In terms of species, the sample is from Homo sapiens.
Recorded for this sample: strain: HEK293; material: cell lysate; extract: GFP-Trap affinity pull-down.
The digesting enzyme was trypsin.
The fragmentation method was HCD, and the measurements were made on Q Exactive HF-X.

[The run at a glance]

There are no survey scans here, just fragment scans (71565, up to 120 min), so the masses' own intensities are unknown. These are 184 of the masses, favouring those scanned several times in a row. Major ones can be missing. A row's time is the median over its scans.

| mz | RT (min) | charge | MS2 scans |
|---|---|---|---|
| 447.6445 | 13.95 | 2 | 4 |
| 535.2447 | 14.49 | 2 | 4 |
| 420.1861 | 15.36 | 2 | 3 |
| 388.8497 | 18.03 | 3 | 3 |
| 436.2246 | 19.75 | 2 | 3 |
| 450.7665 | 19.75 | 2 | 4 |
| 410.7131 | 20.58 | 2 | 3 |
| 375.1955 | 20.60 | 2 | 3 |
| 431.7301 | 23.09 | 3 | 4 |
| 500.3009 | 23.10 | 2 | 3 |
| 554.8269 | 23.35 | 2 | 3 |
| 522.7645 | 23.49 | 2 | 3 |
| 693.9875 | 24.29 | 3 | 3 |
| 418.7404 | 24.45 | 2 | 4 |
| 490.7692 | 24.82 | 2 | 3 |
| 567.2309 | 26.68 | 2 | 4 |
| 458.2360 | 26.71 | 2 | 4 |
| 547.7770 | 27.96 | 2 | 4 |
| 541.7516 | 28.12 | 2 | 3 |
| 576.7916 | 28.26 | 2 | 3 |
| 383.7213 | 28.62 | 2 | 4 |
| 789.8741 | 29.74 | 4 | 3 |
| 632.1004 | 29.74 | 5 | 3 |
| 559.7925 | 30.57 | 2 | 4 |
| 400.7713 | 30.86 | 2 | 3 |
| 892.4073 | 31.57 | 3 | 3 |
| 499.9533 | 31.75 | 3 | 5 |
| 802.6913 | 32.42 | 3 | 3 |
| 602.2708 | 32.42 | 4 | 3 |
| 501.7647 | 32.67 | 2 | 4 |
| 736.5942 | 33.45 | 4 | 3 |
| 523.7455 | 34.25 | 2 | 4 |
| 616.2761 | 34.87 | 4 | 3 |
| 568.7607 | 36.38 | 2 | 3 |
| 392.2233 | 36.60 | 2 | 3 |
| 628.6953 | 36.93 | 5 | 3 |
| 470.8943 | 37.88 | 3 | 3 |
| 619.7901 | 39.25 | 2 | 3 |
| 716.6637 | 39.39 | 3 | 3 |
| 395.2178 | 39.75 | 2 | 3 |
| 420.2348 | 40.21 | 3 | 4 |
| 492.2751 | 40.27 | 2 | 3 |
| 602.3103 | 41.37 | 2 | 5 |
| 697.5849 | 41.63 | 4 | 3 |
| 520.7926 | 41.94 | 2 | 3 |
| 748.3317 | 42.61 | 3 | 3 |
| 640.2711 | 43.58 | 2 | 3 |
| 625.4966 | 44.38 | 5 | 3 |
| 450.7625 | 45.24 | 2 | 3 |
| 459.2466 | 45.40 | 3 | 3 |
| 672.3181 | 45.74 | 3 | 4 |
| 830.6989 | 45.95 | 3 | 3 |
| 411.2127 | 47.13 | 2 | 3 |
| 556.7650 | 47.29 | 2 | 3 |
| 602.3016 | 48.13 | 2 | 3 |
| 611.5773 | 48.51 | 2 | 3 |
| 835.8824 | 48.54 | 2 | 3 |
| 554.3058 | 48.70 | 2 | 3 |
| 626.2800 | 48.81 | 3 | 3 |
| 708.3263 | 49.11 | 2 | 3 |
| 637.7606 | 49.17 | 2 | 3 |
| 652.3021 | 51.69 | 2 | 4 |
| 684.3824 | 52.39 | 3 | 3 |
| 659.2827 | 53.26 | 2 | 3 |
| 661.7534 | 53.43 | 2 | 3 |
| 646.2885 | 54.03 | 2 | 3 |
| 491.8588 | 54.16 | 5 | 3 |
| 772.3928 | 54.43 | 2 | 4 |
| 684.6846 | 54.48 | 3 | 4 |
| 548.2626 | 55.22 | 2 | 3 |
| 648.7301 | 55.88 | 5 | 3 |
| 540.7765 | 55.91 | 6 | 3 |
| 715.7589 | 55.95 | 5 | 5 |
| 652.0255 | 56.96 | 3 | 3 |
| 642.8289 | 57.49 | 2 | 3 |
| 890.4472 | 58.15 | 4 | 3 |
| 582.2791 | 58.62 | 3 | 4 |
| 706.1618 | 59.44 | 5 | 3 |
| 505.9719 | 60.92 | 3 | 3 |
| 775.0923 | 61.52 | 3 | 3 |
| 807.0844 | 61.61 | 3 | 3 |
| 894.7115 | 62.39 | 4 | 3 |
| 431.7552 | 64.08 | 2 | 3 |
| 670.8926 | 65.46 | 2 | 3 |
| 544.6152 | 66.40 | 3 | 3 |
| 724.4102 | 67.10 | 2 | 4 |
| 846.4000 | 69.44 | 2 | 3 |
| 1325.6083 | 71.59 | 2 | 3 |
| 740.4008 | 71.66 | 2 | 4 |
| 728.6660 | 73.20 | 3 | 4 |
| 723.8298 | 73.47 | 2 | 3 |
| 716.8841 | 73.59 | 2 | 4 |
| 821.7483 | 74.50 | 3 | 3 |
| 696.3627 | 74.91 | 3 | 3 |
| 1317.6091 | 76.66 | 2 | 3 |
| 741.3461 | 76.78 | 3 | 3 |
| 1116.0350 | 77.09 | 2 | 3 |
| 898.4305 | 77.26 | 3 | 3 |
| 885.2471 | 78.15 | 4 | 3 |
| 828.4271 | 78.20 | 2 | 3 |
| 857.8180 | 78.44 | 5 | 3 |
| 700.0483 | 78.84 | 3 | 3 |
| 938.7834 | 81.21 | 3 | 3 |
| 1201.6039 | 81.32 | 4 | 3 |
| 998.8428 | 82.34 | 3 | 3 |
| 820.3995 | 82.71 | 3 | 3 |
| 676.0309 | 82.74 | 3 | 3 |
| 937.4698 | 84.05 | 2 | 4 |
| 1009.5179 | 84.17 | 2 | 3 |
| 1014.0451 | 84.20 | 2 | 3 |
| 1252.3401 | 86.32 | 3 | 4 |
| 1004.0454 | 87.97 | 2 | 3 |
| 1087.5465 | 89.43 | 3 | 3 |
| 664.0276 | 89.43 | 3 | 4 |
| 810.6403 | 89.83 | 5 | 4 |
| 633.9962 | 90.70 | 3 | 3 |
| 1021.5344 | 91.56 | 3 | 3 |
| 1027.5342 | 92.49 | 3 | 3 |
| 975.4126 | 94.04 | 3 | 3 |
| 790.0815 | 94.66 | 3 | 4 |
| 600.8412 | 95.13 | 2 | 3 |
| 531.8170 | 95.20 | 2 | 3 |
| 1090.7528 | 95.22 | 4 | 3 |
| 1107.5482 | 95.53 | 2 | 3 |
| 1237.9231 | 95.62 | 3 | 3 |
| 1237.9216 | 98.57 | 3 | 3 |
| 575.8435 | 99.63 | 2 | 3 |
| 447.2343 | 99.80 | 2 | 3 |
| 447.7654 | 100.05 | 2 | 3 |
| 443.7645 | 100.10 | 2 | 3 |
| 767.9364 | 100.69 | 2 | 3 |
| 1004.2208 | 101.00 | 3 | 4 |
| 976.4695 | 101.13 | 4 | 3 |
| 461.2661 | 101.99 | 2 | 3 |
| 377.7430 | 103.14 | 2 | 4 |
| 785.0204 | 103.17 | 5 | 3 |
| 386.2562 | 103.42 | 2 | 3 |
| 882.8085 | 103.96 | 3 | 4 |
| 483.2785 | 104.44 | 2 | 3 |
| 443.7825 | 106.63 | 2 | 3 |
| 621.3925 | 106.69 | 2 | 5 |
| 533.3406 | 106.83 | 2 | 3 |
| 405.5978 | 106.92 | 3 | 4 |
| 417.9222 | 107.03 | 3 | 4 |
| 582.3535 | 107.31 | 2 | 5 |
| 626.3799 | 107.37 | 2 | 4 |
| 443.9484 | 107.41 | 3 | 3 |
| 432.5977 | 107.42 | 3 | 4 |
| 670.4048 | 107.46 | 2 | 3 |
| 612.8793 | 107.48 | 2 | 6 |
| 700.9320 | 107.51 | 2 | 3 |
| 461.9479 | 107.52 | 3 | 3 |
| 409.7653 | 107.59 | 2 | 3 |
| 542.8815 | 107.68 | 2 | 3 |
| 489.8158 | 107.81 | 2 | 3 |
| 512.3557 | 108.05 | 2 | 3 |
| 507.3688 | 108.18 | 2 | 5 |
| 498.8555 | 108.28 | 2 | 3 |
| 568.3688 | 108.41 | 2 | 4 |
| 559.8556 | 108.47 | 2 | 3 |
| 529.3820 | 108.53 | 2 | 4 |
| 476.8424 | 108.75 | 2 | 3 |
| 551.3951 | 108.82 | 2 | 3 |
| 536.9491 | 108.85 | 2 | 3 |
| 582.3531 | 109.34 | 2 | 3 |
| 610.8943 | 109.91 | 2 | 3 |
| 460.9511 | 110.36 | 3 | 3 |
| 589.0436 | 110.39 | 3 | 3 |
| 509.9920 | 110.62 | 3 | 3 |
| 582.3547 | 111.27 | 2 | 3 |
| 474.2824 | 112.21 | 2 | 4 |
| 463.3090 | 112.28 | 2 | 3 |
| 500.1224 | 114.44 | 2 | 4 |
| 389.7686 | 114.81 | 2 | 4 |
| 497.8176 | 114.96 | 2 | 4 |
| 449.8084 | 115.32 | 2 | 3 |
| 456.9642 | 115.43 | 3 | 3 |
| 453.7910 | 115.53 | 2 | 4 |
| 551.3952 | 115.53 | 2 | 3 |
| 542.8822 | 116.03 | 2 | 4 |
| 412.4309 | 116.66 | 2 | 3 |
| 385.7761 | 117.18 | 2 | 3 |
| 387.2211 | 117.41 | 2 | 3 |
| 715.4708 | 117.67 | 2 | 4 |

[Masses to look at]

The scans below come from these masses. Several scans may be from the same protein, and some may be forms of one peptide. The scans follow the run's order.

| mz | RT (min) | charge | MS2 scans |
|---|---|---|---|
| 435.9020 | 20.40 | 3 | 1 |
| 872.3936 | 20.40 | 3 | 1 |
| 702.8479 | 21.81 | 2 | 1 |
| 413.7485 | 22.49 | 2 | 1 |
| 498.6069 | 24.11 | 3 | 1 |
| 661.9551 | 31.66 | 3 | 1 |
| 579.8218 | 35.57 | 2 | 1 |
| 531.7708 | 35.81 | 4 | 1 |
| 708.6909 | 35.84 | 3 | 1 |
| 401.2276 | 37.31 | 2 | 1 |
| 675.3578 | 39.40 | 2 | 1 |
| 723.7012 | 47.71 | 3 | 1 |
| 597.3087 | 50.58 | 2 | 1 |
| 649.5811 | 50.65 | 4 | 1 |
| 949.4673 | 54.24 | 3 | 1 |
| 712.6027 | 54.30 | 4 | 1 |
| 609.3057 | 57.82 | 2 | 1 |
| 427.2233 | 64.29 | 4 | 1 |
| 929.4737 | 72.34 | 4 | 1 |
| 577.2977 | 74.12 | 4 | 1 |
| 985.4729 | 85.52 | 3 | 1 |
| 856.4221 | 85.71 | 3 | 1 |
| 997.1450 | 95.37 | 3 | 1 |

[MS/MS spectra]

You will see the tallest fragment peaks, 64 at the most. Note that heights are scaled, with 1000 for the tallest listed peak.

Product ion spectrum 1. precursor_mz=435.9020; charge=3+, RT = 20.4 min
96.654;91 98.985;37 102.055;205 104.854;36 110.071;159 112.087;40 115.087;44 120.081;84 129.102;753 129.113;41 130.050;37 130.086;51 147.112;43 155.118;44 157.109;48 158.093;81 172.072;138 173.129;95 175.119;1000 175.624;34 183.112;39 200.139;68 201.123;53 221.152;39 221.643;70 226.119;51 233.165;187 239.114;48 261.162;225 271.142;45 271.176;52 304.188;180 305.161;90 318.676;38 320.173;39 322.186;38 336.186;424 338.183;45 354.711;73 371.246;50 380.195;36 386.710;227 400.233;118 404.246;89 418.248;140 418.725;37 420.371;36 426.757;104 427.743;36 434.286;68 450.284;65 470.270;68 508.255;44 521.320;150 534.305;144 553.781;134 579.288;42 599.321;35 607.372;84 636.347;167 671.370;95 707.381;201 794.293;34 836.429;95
Best candidate: AKGNVEADAFRK
How sure: 0.99
From: F-box only protein 22 (FBXO22, Q8NEZ5)
What each peak is: [(102.055, "imm(E)"), (112.087, "imm(R-NH3)"), (120.081, "imm(F)"), (129.102, "y1-H2O+"), (129.113, "imm(R)"), (130.086, "y1-NH3+"), (147.112, "y1+"), (183.112, "b2-NH3+"), (200.139, "b2+"), (261.162, "y4++"), (271.142, "internal GNV"), (318.676, "y5++"), (450.284, "y3+"), (470.270, "b5+"), (521.320, "y4+"), (553.781, "y10++"), (599.321, "b6+"), (636.347, "y5+"), (707.381, "y6+"), (836.429, "y7+")]

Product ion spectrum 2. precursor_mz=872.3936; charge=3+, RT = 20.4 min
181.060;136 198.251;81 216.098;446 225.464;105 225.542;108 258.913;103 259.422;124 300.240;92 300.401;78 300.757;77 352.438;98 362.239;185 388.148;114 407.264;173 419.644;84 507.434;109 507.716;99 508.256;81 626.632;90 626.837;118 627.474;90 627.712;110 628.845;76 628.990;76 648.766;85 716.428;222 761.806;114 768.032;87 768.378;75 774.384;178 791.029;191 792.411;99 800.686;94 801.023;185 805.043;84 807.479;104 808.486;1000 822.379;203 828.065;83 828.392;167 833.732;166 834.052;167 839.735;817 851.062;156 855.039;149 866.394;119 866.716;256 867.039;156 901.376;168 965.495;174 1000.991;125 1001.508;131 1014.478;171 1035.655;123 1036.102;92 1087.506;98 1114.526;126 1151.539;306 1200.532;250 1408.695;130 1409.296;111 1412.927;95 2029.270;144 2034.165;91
Best candidate: SQGDEAGGHGEDRPEPLS[Phospho]PKESKK
How sure: 0.85
Runners-up: none of these (0.15)
From: Opioid growth factor receptor (OGFR, Q9NZT2)
What each peak is: [(216.098, "b2+"), (362.239, "y3+"), (388.148, "b4+"), (648.766, "b13++"), (716.428, "y6+"), (761.806, "b15++"), (839.735, "prec-H3PO4+++"), (866.394, "prec-H2O+++"), (866.716, "prec-NH3+++"), (901.376, "b18-H3PO4++"), (965.495, "y18-H3PO4++"), (1014.478, "y18++"), (1114.526, "y20++"), (1151.539, "y22-H3PO4++"), (1200.532, "y22++")]

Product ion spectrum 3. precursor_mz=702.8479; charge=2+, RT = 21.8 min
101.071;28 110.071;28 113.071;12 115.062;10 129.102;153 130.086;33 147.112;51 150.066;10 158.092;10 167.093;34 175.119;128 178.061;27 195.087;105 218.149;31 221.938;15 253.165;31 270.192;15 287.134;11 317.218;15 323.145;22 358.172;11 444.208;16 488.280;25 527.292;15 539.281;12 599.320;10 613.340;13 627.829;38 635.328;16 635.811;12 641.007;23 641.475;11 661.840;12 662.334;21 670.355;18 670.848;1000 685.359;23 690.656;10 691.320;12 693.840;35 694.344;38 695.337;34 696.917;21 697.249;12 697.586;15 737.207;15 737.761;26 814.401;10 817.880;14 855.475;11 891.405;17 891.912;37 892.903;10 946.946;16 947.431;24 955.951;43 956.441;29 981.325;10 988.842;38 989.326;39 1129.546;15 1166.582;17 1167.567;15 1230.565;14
Best candidate: LRQENM[Oxidation]ELAER
How sure: 0.90
From: Alpha-taxilin (TXLNA, P40222)
What each peak is: [(101.071, "imm(Q)"), (158.092, "y1-NH3+"), (175.119, "y1+"), (253.165, "b2-NH3+"), (270.192, "b2+"), (287.134, "y2-NH3+"), (358.172, "y3-NH3+"), (488.280, "y4+"), (527.292, "b4+"), (599.320, "y5-H2O+"), (670.848, "prec-CH4SO++"), (693.840, "prec-H2O++"), (694.344, "prec-H2O++ isotope"), (814.401, "y7-CH4SO+"), (1166.582, "b10-CH4SO+"), (1230.565, "b10+")]

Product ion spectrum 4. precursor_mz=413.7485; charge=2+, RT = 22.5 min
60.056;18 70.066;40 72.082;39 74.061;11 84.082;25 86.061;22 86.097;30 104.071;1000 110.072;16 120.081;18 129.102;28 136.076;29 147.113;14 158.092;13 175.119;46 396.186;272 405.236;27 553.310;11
Best candidate: RELPGVR
How sure: 0.90
From: Opioid growth factor receptor (OGFR, Q9NZT2)
What each peak is: [(70.066, "imm(P)"), (72.082, "imm(V)"), (86.097, "imm(L/I)"), (158.092, "y1-NH3+"), (175.119, "y1+"), (405.236, "prec-NH3++"), (553.310, "b5+")]

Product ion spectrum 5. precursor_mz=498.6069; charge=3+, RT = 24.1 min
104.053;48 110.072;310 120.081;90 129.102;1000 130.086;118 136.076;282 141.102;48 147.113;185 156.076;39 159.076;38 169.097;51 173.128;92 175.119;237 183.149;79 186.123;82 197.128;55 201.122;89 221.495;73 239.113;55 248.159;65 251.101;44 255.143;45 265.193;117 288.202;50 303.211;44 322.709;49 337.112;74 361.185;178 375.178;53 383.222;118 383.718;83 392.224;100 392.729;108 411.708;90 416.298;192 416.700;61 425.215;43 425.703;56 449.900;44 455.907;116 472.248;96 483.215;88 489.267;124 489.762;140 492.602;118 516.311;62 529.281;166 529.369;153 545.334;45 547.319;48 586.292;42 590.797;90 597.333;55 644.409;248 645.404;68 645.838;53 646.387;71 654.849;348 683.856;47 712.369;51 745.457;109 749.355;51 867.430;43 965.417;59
Best candidate: no peptide assigned

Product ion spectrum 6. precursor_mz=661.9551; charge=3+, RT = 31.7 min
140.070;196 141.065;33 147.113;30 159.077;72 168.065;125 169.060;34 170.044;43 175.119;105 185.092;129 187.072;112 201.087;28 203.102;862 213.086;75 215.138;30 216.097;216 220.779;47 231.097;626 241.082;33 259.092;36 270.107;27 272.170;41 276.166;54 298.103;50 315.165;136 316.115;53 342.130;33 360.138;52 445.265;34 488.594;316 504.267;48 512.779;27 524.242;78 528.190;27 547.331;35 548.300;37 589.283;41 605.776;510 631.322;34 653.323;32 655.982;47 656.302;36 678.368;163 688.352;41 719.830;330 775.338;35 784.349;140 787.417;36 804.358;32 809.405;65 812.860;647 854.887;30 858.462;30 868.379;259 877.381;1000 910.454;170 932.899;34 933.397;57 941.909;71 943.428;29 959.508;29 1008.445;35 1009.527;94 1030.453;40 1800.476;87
Best candidate: TEEGEIDYSAEEGENRR
How sure: 0.99
From: Heterogeneous nuclear ribonucleoprotein L-like (HNRNPLL, Q8WVV9)
What each peak is: [(141.065, "internal SA-H2O"), (159.077, "internal SA"), (169.060, "internal EG-H2O"), (175.119, "y1+"), (187.072, "internal EG"), (201.087, "internal AE"), (203.102, "a2+"), (213.086, "b2-H2O+"), (231.097, "b2+"), (241.082, "internal EE-H2O"), (259.092, "internal EE"), (298.103, "internal EEG-H2O"), (316.115, "internal EEG"), (342.130, "b3-H2O+"), (360.138, "b3+"), (445.265, "y3+"), (524.242, "y9++"), (528.190, "b5-H2O+"), (605.776, "y10++"), (631.322, "y5+"), (719.830, "y12++"), (775.338, "y13-H2O++"), (784.349, "y13++"), (804.358, "y14-NH3++"), (812.860, "y14++"), (868.379, "y15-H2O++"), (877.381, "y15++"), (932.899, "y16-H2O++"), (933.397, "y16-NH3++"), (941.909, "y16++"), (943.428, "y8-NH3+"), (1030.453, "y9-NH3+")]

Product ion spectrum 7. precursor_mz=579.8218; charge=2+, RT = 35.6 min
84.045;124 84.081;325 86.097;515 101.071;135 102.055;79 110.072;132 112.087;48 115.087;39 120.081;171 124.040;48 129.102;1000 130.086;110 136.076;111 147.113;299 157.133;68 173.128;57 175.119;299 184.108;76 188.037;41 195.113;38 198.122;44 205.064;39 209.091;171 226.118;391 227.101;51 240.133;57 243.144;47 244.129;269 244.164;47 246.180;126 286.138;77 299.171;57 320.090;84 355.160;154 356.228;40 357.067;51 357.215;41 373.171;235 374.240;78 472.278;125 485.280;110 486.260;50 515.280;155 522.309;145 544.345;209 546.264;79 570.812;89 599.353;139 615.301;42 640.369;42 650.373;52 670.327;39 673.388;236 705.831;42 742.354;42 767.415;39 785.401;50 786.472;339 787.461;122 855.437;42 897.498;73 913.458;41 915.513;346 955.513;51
Best candidate: DKELEGLQVK
How sure: 0.99
From: Alpha-taxilin (TXLNA, P40222)
What each peak is: [(84.045, "imm(E-H2O)"), (84.081, "imm(K-NH3)"), (86.097, "imm(L/I)"), (101.071, "imm(Q)"), (102.055, "imm(E)"), (129.102, "y1-H2O+"), (130.086, "y1-NH3+"), (147.113, "y1+"), (226.118, "b2-H2O+"), (227.101, "b2-NH3+"), (244.129, "b2+"), (246.180, "y2+"), (299.171, "internal GLQ"), (355.160, "b3-H2O+"), (356.228, "y3-H2O+"), (357.215, "y3-NH3+"), (373.171, "b3+"), (374.240, "y3+"), (486.260, "b4+"), (522.309, "y9++"), (544.345, "y5+"), (570.812, "prec-H2O++"), (615.301, "b5+"), (673.388, "y6+"), (785.401, "b7+"), (786.472, "y7+"), (897.498, "y8-H2O+"), (913.458, "b8+"), (915.513, "y8+")]

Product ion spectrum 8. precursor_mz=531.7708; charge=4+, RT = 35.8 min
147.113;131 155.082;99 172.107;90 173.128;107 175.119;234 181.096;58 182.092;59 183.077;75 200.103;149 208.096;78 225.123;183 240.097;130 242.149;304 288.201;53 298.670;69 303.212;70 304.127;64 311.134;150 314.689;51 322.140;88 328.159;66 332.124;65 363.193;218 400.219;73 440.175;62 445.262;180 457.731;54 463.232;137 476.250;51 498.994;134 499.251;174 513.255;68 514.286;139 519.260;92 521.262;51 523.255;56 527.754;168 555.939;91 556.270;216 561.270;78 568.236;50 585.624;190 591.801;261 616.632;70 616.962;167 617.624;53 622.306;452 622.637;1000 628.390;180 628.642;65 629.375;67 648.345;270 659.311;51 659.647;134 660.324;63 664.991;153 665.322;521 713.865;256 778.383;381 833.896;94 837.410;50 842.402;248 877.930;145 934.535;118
Best candidate: LQQAQEMLKEAEERHQR
How sure: 0.99
From: Alpha-taxilin (TXLNA, P40222)
What each peak is: [(175.119, "y1+"), (225.123, "b2-NH3+"), (242.149, "b2+"), (298.670, "y4++"), (328.159, "internal QQA"), (363.193, "y5++"), (463.232, "y7++"), (476.250, "y11+++"), (519.260, "y12+++"), (527.754, "y8++"), (585.624, "y14+++"), (591.801, "y9++"), (648.345, "y10++"), (713.865, "y11++"), (778.383, "y12++"), (833.896, "y13-NH3++"), (877.930, "y14++")]

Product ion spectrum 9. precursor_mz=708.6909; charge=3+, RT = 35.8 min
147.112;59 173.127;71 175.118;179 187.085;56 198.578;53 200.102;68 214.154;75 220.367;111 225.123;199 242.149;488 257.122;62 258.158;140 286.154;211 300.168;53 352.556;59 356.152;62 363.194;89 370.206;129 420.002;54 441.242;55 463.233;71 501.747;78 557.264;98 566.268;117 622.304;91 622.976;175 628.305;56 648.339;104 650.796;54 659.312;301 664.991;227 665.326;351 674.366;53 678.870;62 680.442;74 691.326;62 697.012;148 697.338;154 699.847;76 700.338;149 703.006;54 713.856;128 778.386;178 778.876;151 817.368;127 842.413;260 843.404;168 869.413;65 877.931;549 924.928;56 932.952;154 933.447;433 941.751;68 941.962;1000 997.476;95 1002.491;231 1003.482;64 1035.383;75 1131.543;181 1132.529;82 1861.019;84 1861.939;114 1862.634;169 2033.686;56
Same neutral mass as scan 8, in a different charge state and at about the same time. The peaks in common include that scan's b2+, y1+, y5++, y7++, y10++, y11++, y12++ and y14++.
Best candidate: LQQAQEMLKEAEERHQR
How sure: 0.99
From: Alpha-taxilin (TXLNA, P40222)
What each peak is: [(175.118, "y1+"), (200.102, "internal QA"), (214.154, "a2+"), (225.123, "b2-NH3+"), (242.149, "b2+"), (257.122, "internal QQ"), (286.154, "y2-NH3+"), (363.194, "y5++"), (370.206, "b3+"), (441.242, "b4+"), (463.233, "y7++"), (628.305, "y15+++"), (648.339, "y10++"), (700.338, "b12++"), (703.006, "prec-NH3+++"), (713.856, "y11++"), (778.386, "y12++"), (842.413, "y13++"), (869.413, "y14-NH3++"), (877.931, "y14++"), (932.952, "y15-H2O++"), (933.447, "y15-NH3++"), (941.962, "y15++"), (997.476, "y16-NH3++")]

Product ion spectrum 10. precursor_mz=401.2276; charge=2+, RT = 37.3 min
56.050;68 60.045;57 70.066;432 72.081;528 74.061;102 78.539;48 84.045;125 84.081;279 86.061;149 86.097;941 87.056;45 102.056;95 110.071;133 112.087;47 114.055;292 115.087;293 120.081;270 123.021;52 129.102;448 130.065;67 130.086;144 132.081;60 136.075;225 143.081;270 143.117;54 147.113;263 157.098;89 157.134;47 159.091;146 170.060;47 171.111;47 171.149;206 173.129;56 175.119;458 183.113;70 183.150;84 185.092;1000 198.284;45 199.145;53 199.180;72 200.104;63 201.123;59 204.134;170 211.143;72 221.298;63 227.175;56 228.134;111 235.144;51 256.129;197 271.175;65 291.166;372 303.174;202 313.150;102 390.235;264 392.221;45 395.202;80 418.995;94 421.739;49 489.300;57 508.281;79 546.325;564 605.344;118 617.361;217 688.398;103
Best candidate: [Acetyl]-AAAGVVSGK
How sure: 0.99
From: TBC1 domain family member 15 (TBC1D15, Q8TC07)
What each peak is: [(60.045, "imm(S)"), (72.081, "imm(V)"), (84.081, "imm(K-NH3)"), (86.061, "a1+"), (114.055, "b1+"), (115.087, "internal AA-CO"), (129.102, "y1-H2O+"), (130.086, "y1-NH3+"), (143.081, "internal AA"), (147.113, "y1+"), (157.098, "a2+"), (171.149, "internal VV-CO"), (185.092, "b2+"), (199.145, "internal VV"), (200.104, "internal AAG"), (204.134, "y2+"), (228.134, "a3+"), (256.129, "b3+"), (291.166, "y3+"), (313.150, "b4+"), (390.235, "y4+"), (392.221, "prec-H2O++"), (489.300, "y5+"), (546.325, "y6+"), (617.361, "y7+"), (688.398, "y8+")]

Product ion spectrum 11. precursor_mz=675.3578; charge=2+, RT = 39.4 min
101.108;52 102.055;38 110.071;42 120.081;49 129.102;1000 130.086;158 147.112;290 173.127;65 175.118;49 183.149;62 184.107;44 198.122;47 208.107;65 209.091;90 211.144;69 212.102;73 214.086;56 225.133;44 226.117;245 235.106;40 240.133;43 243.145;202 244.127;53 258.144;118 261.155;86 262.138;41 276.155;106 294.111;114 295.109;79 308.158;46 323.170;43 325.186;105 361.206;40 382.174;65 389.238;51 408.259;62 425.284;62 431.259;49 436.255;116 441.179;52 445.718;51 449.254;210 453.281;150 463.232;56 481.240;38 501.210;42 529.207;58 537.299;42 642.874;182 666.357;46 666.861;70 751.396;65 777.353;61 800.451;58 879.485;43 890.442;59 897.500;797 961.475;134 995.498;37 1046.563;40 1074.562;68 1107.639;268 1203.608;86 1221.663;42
Best candidate: RTSMETALALEK
How sure: 0.90
From: F-box only protein 22 (FBXO22, Q8NEZ5)
What each peak is: [(101.108, "imm(K)"), (102.055, "imm(E)"), (129.102, "y1-H2O+"), (130.086, "y1-NH3+"), (147.112, "y1+"), (258.144, "y2-H2O+"), (276.155, "y2+"), (389.238, "y3+"), (445.718, "b8++"), (481.240, "b9++"), (666.357, "prec-H2O++"), (666.861, "prec-H2O++ isotope"), (777.353, "b7+"), (890.442, "b8+"), (961.475, "b9+"), (1046.563, "a10+"), (1074.562, "b10+"), (1203.608, "b11+")]

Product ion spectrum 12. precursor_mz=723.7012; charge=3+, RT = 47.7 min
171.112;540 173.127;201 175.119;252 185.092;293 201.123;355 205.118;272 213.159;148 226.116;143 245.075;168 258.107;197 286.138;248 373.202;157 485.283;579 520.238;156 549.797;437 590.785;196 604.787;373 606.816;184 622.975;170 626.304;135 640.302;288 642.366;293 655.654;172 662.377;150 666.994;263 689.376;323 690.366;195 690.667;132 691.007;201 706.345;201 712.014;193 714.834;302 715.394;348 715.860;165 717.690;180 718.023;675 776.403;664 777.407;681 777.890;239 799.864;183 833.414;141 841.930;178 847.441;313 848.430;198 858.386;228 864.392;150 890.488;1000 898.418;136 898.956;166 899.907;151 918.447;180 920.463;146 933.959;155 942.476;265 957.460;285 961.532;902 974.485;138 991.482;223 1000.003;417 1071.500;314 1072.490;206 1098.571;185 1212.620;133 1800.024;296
Best candidate: GLDSNKNEVNHAIDRVTTSV
How sure: 0.99
From: Leucine-rich repeat-containing protein 1 (LRRC1, Q9BTT6)
What each peak is: [(171.112, "b2+"), (173.127, "internal VT-CO"), (201.123, "internal VT"), (205.118, "y2+"), (286.138, "b3+"), (549.797, "y10++"), (604.787, "b11++"), (606.816, "y11++"), (640.302, "b12++"), (662.377, "y6+"), (666.994, "y18+++"), (717.690, "prec-H2O+++"), (718.023, "prec-NH3+++"), (777.407, "y7+"), (777.890, "y14++"), (833.414, "y15-NH3++"), (841.930, "y15++"), (858.386, "b8+"), (890.488, "y8+"), (898.956, "y16++"), (933.959, "y17-NH3++"), (942.476, "y17++"), (957.460, "b9+"), (961.532, "y9+"), (974.485, "b18-NH3++"), (991.482, "y18-NH3++"), (1000.003, "y18++"), (1071.500, "b10+"), (1098.571, "y10+"), (1212.620, "y11+")]

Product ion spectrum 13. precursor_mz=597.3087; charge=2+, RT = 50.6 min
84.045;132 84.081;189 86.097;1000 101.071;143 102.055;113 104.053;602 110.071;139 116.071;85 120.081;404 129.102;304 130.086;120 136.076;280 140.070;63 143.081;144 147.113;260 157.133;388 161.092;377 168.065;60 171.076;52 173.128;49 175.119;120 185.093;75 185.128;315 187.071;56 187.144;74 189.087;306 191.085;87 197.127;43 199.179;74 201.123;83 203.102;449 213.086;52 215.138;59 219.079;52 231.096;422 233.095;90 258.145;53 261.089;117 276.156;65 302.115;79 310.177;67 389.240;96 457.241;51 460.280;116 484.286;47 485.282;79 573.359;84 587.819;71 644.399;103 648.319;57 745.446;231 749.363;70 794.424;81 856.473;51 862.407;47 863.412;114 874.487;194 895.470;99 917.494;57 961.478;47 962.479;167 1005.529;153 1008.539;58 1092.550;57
Against scan 11, this peptide measures about 156.10 Da lighter. Shared peaks include scan 11's y1+, y2+ and y3+.
Best candidate: TSMETALALEK
How sure: 0.99
From: F-box only protein 22 (FBXO22, Q8NEZ5)
What each peak is: [(84.045, "imm(E-H2O)"), (84.081, "imm(K-NH3)"), (86.097, "imm(L/I)"), (102.055, "imm(E)"), (104.053, "imm(M)"), (129.102, "y1-H2O+"), (130.086, "y1-NH3+"), (147.113, "y1+"), (157.133, "internal AL-CO"), (161.092, "a2+"), (171.076, "b2-H2O+"), (185.128, "internal AL"), (189.087, "b2+"), (191.085, "internal SM-CO"), (203.102, "internal ET-CO"), (213.086, "internal ET-H2O"), (219.079, "internal SM"), (231.096, "internal ET"), (233.095, "internal ME-CO"), (258.145, "y2-H2O+"), (261.089, "internal ME"), (276.156, "y2+"), (302.115, "b3-H2O+"), (389.240, "y3+"), (460.280, "y4+"), (573.359, "y5+"), (644.399, "y6+"), (745.446, "y7+"), (856.473, "y8-H2O+"), (874.487, "y8+"), (1005.529, "y9+"), (1092.550, "y10+")]

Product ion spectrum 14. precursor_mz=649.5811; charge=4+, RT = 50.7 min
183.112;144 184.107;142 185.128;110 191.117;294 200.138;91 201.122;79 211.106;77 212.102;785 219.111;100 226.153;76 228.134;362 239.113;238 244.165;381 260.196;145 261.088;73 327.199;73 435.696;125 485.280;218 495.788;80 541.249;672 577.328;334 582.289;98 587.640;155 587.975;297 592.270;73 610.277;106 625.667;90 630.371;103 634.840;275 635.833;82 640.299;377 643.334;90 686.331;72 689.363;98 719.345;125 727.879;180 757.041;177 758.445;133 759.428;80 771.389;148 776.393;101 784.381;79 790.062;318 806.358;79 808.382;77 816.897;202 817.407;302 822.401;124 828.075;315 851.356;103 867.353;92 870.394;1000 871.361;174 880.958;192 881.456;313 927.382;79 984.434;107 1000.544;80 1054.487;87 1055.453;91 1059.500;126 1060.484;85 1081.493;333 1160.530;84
Best candidate: LNVIRNDNDSWDYTKPYLGRR
How sure: 0.90
From: Heterogeneous nuclear ribonucleoprotein L-like (HNRNPLL, Q8WVV9)
What each peak is: [(200.138, "a2+"), (211.106, "b2-NH3+"), (228.134, "b2+"), (327.199, "b3+"), (495.788, "y8++"), (577.328, "y9++"), (634.840, "y10++"), (719.345, "y17+++"), (727.879, "y11++"), (757.041, "y18+++"), (771.389, "y12++"), (790.062, "y19+++"), (828.075, "y20+++")]
Probably mixed in: AFPNPYADYNK/2 at m/z 650.30, with b2+ 219.111, y5+ 610.277, y7+ 870.394, y8+ 984.434, y9+ 1081.493

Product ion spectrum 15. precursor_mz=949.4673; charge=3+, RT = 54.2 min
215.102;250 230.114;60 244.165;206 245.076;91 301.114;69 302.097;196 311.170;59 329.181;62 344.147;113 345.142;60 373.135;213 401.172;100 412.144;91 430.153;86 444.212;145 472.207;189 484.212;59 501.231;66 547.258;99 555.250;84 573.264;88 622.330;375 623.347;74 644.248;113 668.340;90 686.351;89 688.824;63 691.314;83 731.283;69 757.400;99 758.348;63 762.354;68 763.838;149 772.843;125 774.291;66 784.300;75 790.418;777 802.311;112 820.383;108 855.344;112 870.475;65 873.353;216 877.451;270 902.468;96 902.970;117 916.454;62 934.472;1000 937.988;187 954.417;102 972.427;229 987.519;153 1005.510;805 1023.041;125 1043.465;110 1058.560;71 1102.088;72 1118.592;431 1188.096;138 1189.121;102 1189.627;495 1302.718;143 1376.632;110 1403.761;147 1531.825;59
Best candidate: VDEGAGDSAAVASGGAQTLALAGSPAPSGHPK
How sure: 0.99
From: Opioid growth factor receptor (OGFR, Q9NZT2)
What each peak is: [(215.102, "b2+"), (230.114, "internal QT"), (244.165, "y2+"), (245.076, "internal DE"), (301.114, "internal GAGD"), (302.097, "internal DEG"), (329.181, "internal SAAV"), (344.147, "b3+"), (345.142, "internal DSAA"), (373.135, "internal DEGA"), (444.212, "a5+"), (472.207, "b5+"), (547.258, "internal PAPSGH"), (622.330, "y6+"), (644.248, "b7+"), (731.283, "b8+"), (757.400, "y16-H2O++"), (784.300, "b9-H2O+"), (790.418, "y8+"), (802.311, "b9+"), (855.344, "b10-H2O+"), (873.353, "b10+"), (877.451, "y9+"), (902.468, "y20++"), (902.970, "y20++ isotope"), (916.454, "y10-H2O+"), (934.472, "y10+"), (937.988, "y21++"), (954.417, "b11-H2O+"), (972.427, "b11+"), (987.519, "y22++"), (1005.510, "y11+"), (1023.041, "y23++"), (1043.465, "b12+"), (1058.560, "y24++"), (1102.088, "y25++"), (1118.592, "y12+"), (1188.096, "y27++"), (1189.627, "y13+"), (1302.718, "y14+"), (1403.761, "y15+"), (1531.825, "y16+")]

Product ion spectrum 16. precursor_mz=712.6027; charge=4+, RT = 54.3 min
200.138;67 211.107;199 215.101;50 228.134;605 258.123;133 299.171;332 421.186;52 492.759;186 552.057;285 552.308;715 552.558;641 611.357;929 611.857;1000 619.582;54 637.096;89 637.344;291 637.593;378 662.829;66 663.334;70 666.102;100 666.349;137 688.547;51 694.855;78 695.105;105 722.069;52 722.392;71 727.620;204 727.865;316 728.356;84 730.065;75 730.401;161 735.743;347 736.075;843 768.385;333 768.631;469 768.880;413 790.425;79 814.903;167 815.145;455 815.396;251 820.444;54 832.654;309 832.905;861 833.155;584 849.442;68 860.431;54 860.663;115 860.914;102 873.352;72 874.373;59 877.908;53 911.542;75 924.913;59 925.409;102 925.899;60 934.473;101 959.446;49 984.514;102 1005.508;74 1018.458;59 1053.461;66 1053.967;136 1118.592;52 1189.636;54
Best candidate: VDEGAGDSAAVASGGAQTLALAGSPAPSGHPK with an M+1 precursor
How sure: 0.60
Runners-up: none of these (0.40)
From: Opioid growth factor receptor (OGFR, Q9NZT2), if the peptide is right
What each peak is: [(215.101, "b2+"), (790.425, "y8+"), (860.431, "y9-NH3+"), (873.352, "b10+"), (934.473, "y10+"), (1005.508, "y11+"), (1118.592, "y12+"), (1189.636, "y13+")]

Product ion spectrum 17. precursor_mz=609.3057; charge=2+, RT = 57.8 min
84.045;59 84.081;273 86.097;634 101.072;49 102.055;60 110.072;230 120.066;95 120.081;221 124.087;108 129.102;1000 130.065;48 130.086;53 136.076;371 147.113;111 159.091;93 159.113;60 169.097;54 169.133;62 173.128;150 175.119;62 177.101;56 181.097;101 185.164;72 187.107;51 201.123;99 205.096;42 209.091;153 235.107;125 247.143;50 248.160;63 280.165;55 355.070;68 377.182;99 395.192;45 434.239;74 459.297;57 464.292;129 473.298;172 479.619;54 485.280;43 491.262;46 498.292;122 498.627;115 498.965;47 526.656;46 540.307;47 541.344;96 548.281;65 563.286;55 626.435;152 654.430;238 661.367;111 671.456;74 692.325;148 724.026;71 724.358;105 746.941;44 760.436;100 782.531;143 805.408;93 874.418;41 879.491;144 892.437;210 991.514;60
Best candidate: EPVSLEEWTK
How sure: 0.99
From: TBC1 domain family member 15 (TBC1D15, Q8TC07)
What each peak is: [(84.045, "imm(E-H2O)"), (84.081, "imm(K-NH3)"), (86.097, "imm(L/I)"), (102.055, "a1+"), (129.102, "y1-H2O+"), (130.086, "y1-NH3+"), (147.113, "y1+"), (159.091, "imm(W)"), (209.091, "b2-H2O+"), (248.160, "y2+"), (395.192, "b4-H2O+"), (434.239, "y3+"), (563.286, "y4+"), (692.325, "y5+"), (805.408, "y6+"), (892.437, "y7+"), (991.514, "y8+")]

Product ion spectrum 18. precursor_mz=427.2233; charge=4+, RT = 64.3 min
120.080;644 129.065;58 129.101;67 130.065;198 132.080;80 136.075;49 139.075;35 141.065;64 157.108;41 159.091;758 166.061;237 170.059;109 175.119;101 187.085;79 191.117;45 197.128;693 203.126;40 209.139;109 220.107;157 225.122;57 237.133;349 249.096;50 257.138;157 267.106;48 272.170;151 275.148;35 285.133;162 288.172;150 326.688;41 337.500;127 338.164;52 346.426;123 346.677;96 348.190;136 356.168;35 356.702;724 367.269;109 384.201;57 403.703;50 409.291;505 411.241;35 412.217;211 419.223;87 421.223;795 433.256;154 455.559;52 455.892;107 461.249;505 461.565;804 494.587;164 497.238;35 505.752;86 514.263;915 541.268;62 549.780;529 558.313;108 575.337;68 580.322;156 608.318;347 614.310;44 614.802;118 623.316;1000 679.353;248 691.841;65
Best candidate: [Gln->pyro-Glu]-QLVHFAWEHFRPR
How sure: 0.99
From: Opioid growth factor receptor (OGFR, Q9NZT2)
What each peak is: [(120.080, "imm(F)"), (157.108, "y1-H2O+"), (159.091, "imm(W)"), (175.119, "y1+"), (197.128, "a2+"), (209.139, "internal VH-CO"), (225.122, "b2+"), (237.133, "internal VH"), (249.096, "internal EH-H2O"), (257.138, "internal HF-CO"), (267.106, "internal EH"), (272.170, "y2+"), (285.133, "internal HF"), (288.172, "y4++"), (346.426, "y10++++"), (346.677, "y10++++ isotope"), (348.190, "y5-NH3++"), (356.168, "internal HFA"), (356.702, "y5++"), (384.201, "internal VHF"), (411.241, "y3-NH3+"), (412.217, "y6-H2O++"), (421.223, "y6++"), (433.256, "a4+"), (461.249, "b4+"), (461.565, "y10+++"), (494.587, "y11+++"), (505.752, "y7-NH3++"), (514.263, "y7++"), (541.268, "y8-NH3++"), (549.780, "y8++"), (558.313, "y4-NH3+"), (575.337, "y4+"), (580.322, "a5+"), (608.318, "b5+"), (614.310, "y9-H2O++"), (614.802, "y9-NH3++"), (623.316, "y9++"), (679.353, "b6+"), (691.841, "y10++")]

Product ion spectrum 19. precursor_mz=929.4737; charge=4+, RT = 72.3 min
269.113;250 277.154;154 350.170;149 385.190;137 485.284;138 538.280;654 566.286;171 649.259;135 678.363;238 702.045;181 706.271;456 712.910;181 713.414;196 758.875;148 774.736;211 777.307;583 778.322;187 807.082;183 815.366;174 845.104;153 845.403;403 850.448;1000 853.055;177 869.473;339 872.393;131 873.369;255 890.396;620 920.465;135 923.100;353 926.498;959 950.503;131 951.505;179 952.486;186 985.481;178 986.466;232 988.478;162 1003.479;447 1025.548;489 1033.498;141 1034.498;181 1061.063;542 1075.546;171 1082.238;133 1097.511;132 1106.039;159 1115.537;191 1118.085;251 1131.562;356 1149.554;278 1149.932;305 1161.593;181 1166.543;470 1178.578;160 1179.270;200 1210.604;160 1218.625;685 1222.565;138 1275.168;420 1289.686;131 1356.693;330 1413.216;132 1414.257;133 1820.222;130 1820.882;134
Best candidate: LLGSDRVVVLESRPTDNPTANSNLYILAGHENSY
How sure: 0.99
From: Mitogen-activated protein kinase kinase kinase kinase 3 (MAP4K3, Q8IVH8)
What each peak is: [(269.113, "y2+"), (277.154, "internal LY"), (649.259, "y5+"), (706.271, "y6+"), (712.910, "b13++"), (713.414, "b13++ isotope"), (774.736, "b22+++"), (777.307, "y7+"), (845.403, "y23+++"), (850.448, "b24+++"), (869.473, "b16++"), (872.393, "y8-H2O+"), (873.369, "y8-NH3+"), (890.396, "y8+"), (926.498, "b17++"), (985.481, "y9-H2O+"), (986.466, "y9-NH3+"), (1003.479, "y9+"), (1025.548, "b19++"), (1061.063, "b20++"), (1097.511, "y20++"), (1115.537, "y30+++"), (1118.085, "b21++"), (1161.593, "b22++"), (1166.543, "y10+"), (1218.625, "b23++"), (1275.168, "b24++"), (1356.693, "b25++"), (1413.216, "b26++")]

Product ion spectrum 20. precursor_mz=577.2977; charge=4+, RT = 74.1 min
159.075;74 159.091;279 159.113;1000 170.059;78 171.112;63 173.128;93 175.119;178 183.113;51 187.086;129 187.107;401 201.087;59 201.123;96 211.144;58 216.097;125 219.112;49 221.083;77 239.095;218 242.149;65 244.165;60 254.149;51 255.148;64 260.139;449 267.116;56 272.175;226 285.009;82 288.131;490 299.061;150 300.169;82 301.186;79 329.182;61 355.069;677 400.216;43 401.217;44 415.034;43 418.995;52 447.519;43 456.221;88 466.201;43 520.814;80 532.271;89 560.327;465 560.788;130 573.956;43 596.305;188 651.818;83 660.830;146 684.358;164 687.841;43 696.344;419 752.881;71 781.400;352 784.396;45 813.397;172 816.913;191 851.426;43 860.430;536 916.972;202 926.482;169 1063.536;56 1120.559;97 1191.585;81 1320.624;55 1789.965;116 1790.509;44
Best candidate: SVTWISAGLAEAGHLEGHCLVR
How sure: 0.99
From: F-box only protein 22 (FBXO22, Q8NEZ5)
What each peak is: [(159.075, "internal SA"), (159.091, "imm(W)"), (159.113, "a2+"), (171.112, "internal GL"), (173.128, "internal VT-CO"), (175.119, "y1+"), (183.113, "internal VT-H2O"), (187.107, "b2+"), (201.087, "internal AE"), (201.123, "internal VT"), (216.097, "internal SAG"), (242.149, "internal AGL"), (260.139, "internal TW-CO"), (272.175, "internal WI-CO"), (288.131, "internal TW"), (300.169, "internal WI"), (329.182, "internal ISAG"), (401.217, "internal TWI"), (456.221, "b4-H2O+"), (532.271, "y9++"), (560.788, "y10++"), (573.956, "y17+++"), (596.305, "y11++"), (651.818, "y12-H2O++"), (660.830, "y12++"), (684.358, "y6+"), (687.841, "y13-NH3++"), (696.344, "y13++"), (752.881, "y14++"), (781.400, "y15++"), (784.396, "b8-H2O+"), (813.397, "y7+"), (816.913, "y16++"), (851.426, "y17-H2O++"), (860.430, "y17++"), (916.972, "y18++"), (926.482, "y8+"), (1063.536, "y9+"), (1120.559, "y10+"), (1191.585, "y11+"), (1320.624, "y12+")]

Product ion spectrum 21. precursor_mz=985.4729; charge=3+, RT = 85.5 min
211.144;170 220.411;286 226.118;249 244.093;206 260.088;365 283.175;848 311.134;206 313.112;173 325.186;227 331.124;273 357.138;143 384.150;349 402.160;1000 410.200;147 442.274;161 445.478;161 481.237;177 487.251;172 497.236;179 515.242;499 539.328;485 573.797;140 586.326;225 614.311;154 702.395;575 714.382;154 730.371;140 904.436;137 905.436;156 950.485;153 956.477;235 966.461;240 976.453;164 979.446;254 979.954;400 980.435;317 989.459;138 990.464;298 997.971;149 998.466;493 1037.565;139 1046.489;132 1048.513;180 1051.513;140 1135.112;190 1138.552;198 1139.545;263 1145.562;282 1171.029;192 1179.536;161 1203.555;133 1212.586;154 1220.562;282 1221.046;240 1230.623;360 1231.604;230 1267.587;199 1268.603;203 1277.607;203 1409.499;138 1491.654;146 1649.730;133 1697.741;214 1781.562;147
Best candidate: no peptide assigned

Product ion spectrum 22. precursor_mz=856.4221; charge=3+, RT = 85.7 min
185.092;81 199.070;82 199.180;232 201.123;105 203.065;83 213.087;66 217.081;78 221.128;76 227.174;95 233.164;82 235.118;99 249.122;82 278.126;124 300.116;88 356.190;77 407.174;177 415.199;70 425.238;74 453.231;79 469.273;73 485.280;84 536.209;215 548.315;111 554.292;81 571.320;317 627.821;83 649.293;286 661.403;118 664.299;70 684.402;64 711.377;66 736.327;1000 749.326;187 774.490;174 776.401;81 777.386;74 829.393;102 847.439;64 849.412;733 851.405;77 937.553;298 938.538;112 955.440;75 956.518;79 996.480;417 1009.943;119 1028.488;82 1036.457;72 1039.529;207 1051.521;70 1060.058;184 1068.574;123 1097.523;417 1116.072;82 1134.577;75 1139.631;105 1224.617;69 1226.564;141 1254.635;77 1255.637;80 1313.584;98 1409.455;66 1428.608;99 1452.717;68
Best candidate: ILPHTVLYMADSETFISLEECR
How sure: 0.99
From: F-box only protein 22 (FBXO22, Q8NEZ5)
What each peak is: [(199.070, "internal SE-H2O"), (199.180, "a2+"), (201.123, "internal TV"), (203.065, "internal DS"), (217.081, "internal SE"), (221.128, "internal TF-CO"), (227.174, "b2+"), (235.118, "internal PH"), (249.122, "internal TF"), (278.126, "y2+"), (407.174, "y3+"), (469.273, "b8++"), (536.209, "y4+"), (548.315, "internal PHTVL"), (627.821, "b11++"), (649.293, "y5+"), (661.403, "b6+"), (711.377, "internal PHTVLY"), (736.327, "y6+"), (774.490, "b7+"), (777.386, "b14-H2O++"), (849.412, "y7+"), (937.553, "b8+"), (996.480, "y8+"), (1068.574, "b9+"), (1097.523, "y9+"), (1139.631, "b10+"), (1226.564, "y10+"), (1254.635, "b11+"), (1255.637, "b11+ isotope"), (1313.584, "y11+"), (1428.608, "y12+"), (1452.717, "b13-H2O+")]

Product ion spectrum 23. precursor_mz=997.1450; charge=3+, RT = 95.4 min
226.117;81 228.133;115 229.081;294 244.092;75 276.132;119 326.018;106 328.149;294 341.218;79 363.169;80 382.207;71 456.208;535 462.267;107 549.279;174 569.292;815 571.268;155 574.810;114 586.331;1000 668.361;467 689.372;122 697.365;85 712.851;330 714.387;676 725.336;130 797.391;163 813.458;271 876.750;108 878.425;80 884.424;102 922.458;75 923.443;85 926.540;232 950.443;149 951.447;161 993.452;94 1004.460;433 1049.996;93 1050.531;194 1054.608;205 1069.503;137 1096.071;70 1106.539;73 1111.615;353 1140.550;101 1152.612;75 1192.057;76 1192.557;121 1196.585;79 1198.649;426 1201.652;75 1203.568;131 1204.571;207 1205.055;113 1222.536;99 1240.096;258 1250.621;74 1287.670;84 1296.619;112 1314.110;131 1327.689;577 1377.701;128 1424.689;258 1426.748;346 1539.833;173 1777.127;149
Best candidate: GAFSPFGNIIDLSMDPPRNCAFVTYEK
How sure: 0.90
From: Negative elongation factor E (NELFE, P18615)
What each peak is: [(276.132, "b3+"), (363.169, "b4+"), (712.851, "y12++"), (993.452, "y17++"), (1049.996, "y18++"), (1106.539, "y19++"), (1192.057, "y21++"), (1192.557, "y21++ isotope"), (1314.110, "y23++"), (1424.689, "y12+")]

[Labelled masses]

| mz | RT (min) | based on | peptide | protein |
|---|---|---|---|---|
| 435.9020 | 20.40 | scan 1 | AKGNVEADAFRK | FBXO22 |
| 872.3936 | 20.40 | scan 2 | SQGDEAGGHGEDRPEPLS[Phospho]PKESKK | OGFR |
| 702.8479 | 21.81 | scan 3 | LRQENM[Oxidation]ELAER | TXLNA |
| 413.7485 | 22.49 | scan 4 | RELPGVR | OGFR |
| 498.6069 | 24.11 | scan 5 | no label | - |
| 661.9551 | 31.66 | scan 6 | TEEGEIDYSAEEGENRR | HNRNPLL |
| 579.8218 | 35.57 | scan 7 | DKELEGLQVK | TXLNA |
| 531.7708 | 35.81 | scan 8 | LQQAQEMLKEAEERHQR | TXLNA |
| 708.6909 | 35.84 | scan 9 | LQQAQEMLKEAEERHQR | TXLNA |
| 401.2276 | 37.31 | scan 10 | [Acetyl]-AAAGVVSGK | TBC1D15 |
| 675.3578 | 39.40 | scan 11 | RTSMETALALEK | FBXO22 |
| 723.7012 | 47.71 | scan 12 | GLDSNKNEVNHAIDRVTTSV | LRRC1 |
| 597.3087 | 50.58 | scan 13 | TSMETALALEK | FBXO22 |
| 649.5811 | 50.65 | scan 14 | LNVIRNDNDSWDYTKPYLGRR | HNRNPLL |
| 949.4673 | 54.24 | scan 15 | VDEGAGDSAAVASGGAQTLALAGSPAPSGHPK | OGFR |
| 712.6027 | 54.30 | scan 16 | VDEGAGDSAAVASGGAQTLALAGSPAPSGHPK with an M+1 precursor (uncertain) | OGFR, if the peptide is right |
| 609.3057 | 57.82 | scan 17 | EPVSLEEWTK | TBC1D15 |
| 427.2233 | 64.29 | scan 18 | [Gln->pyro-Glu]-QLVHFAWEHFRPR | OGFR |
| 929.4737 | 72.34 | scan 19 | LLGSDRVVVLESRPTDNPTANSNLYILAGHENSY | MAP4K3 |
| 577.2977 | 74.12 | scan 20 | SVTWISAGLAEAGHLEGHCLVR | FBXO22 |
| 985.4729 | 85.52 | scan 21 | no label | - |
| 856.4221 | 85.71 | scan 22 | ILPHTVLYMADSETFISLEECR | FBXO22 |
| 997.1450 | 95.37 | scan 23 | GAFSPFGNIIDLSMDPPRNCAFVTYEK | NELFE |

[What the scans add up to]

- Scans 1, 11, 13, 20 and 22: 5 peptides of F-box only protein 22 (FBXO22, Q8NEZ5). These scans cover residues 65-86, 97-118, 126-137 and 336-347 of its 403 residues.
- Scans 2, 4, 15 and 18: 4 peptides of Opioid growth factor receptor (OGFR, Q9NZT2). These scans cover residues 244-250, 269-281, 361-384 and 461-492 of its 677 residues. Scan 16 may belong here too.
- Scans 3, 7, 8 and 9: 3 peptides of Alpha-taxilin (TXLNA, P40222). These scans cover residues 298-308, 341-357 and 454-463 of its 546 residues.
- Scans 6 and 14: 2 peptides of Heterogeneous nuclear ribonucleoprotein L-like (HNRNPLL, Q8WVV9). These scans cover residues 27-43 and 247-267 of its 542 residues.
- Scans 10 and 17: 2 peptides of TBC1 domain family member 15 (TBC1D15, Q8TC07). These scans cover residues 2-10 and 315-324 of its 691 residues.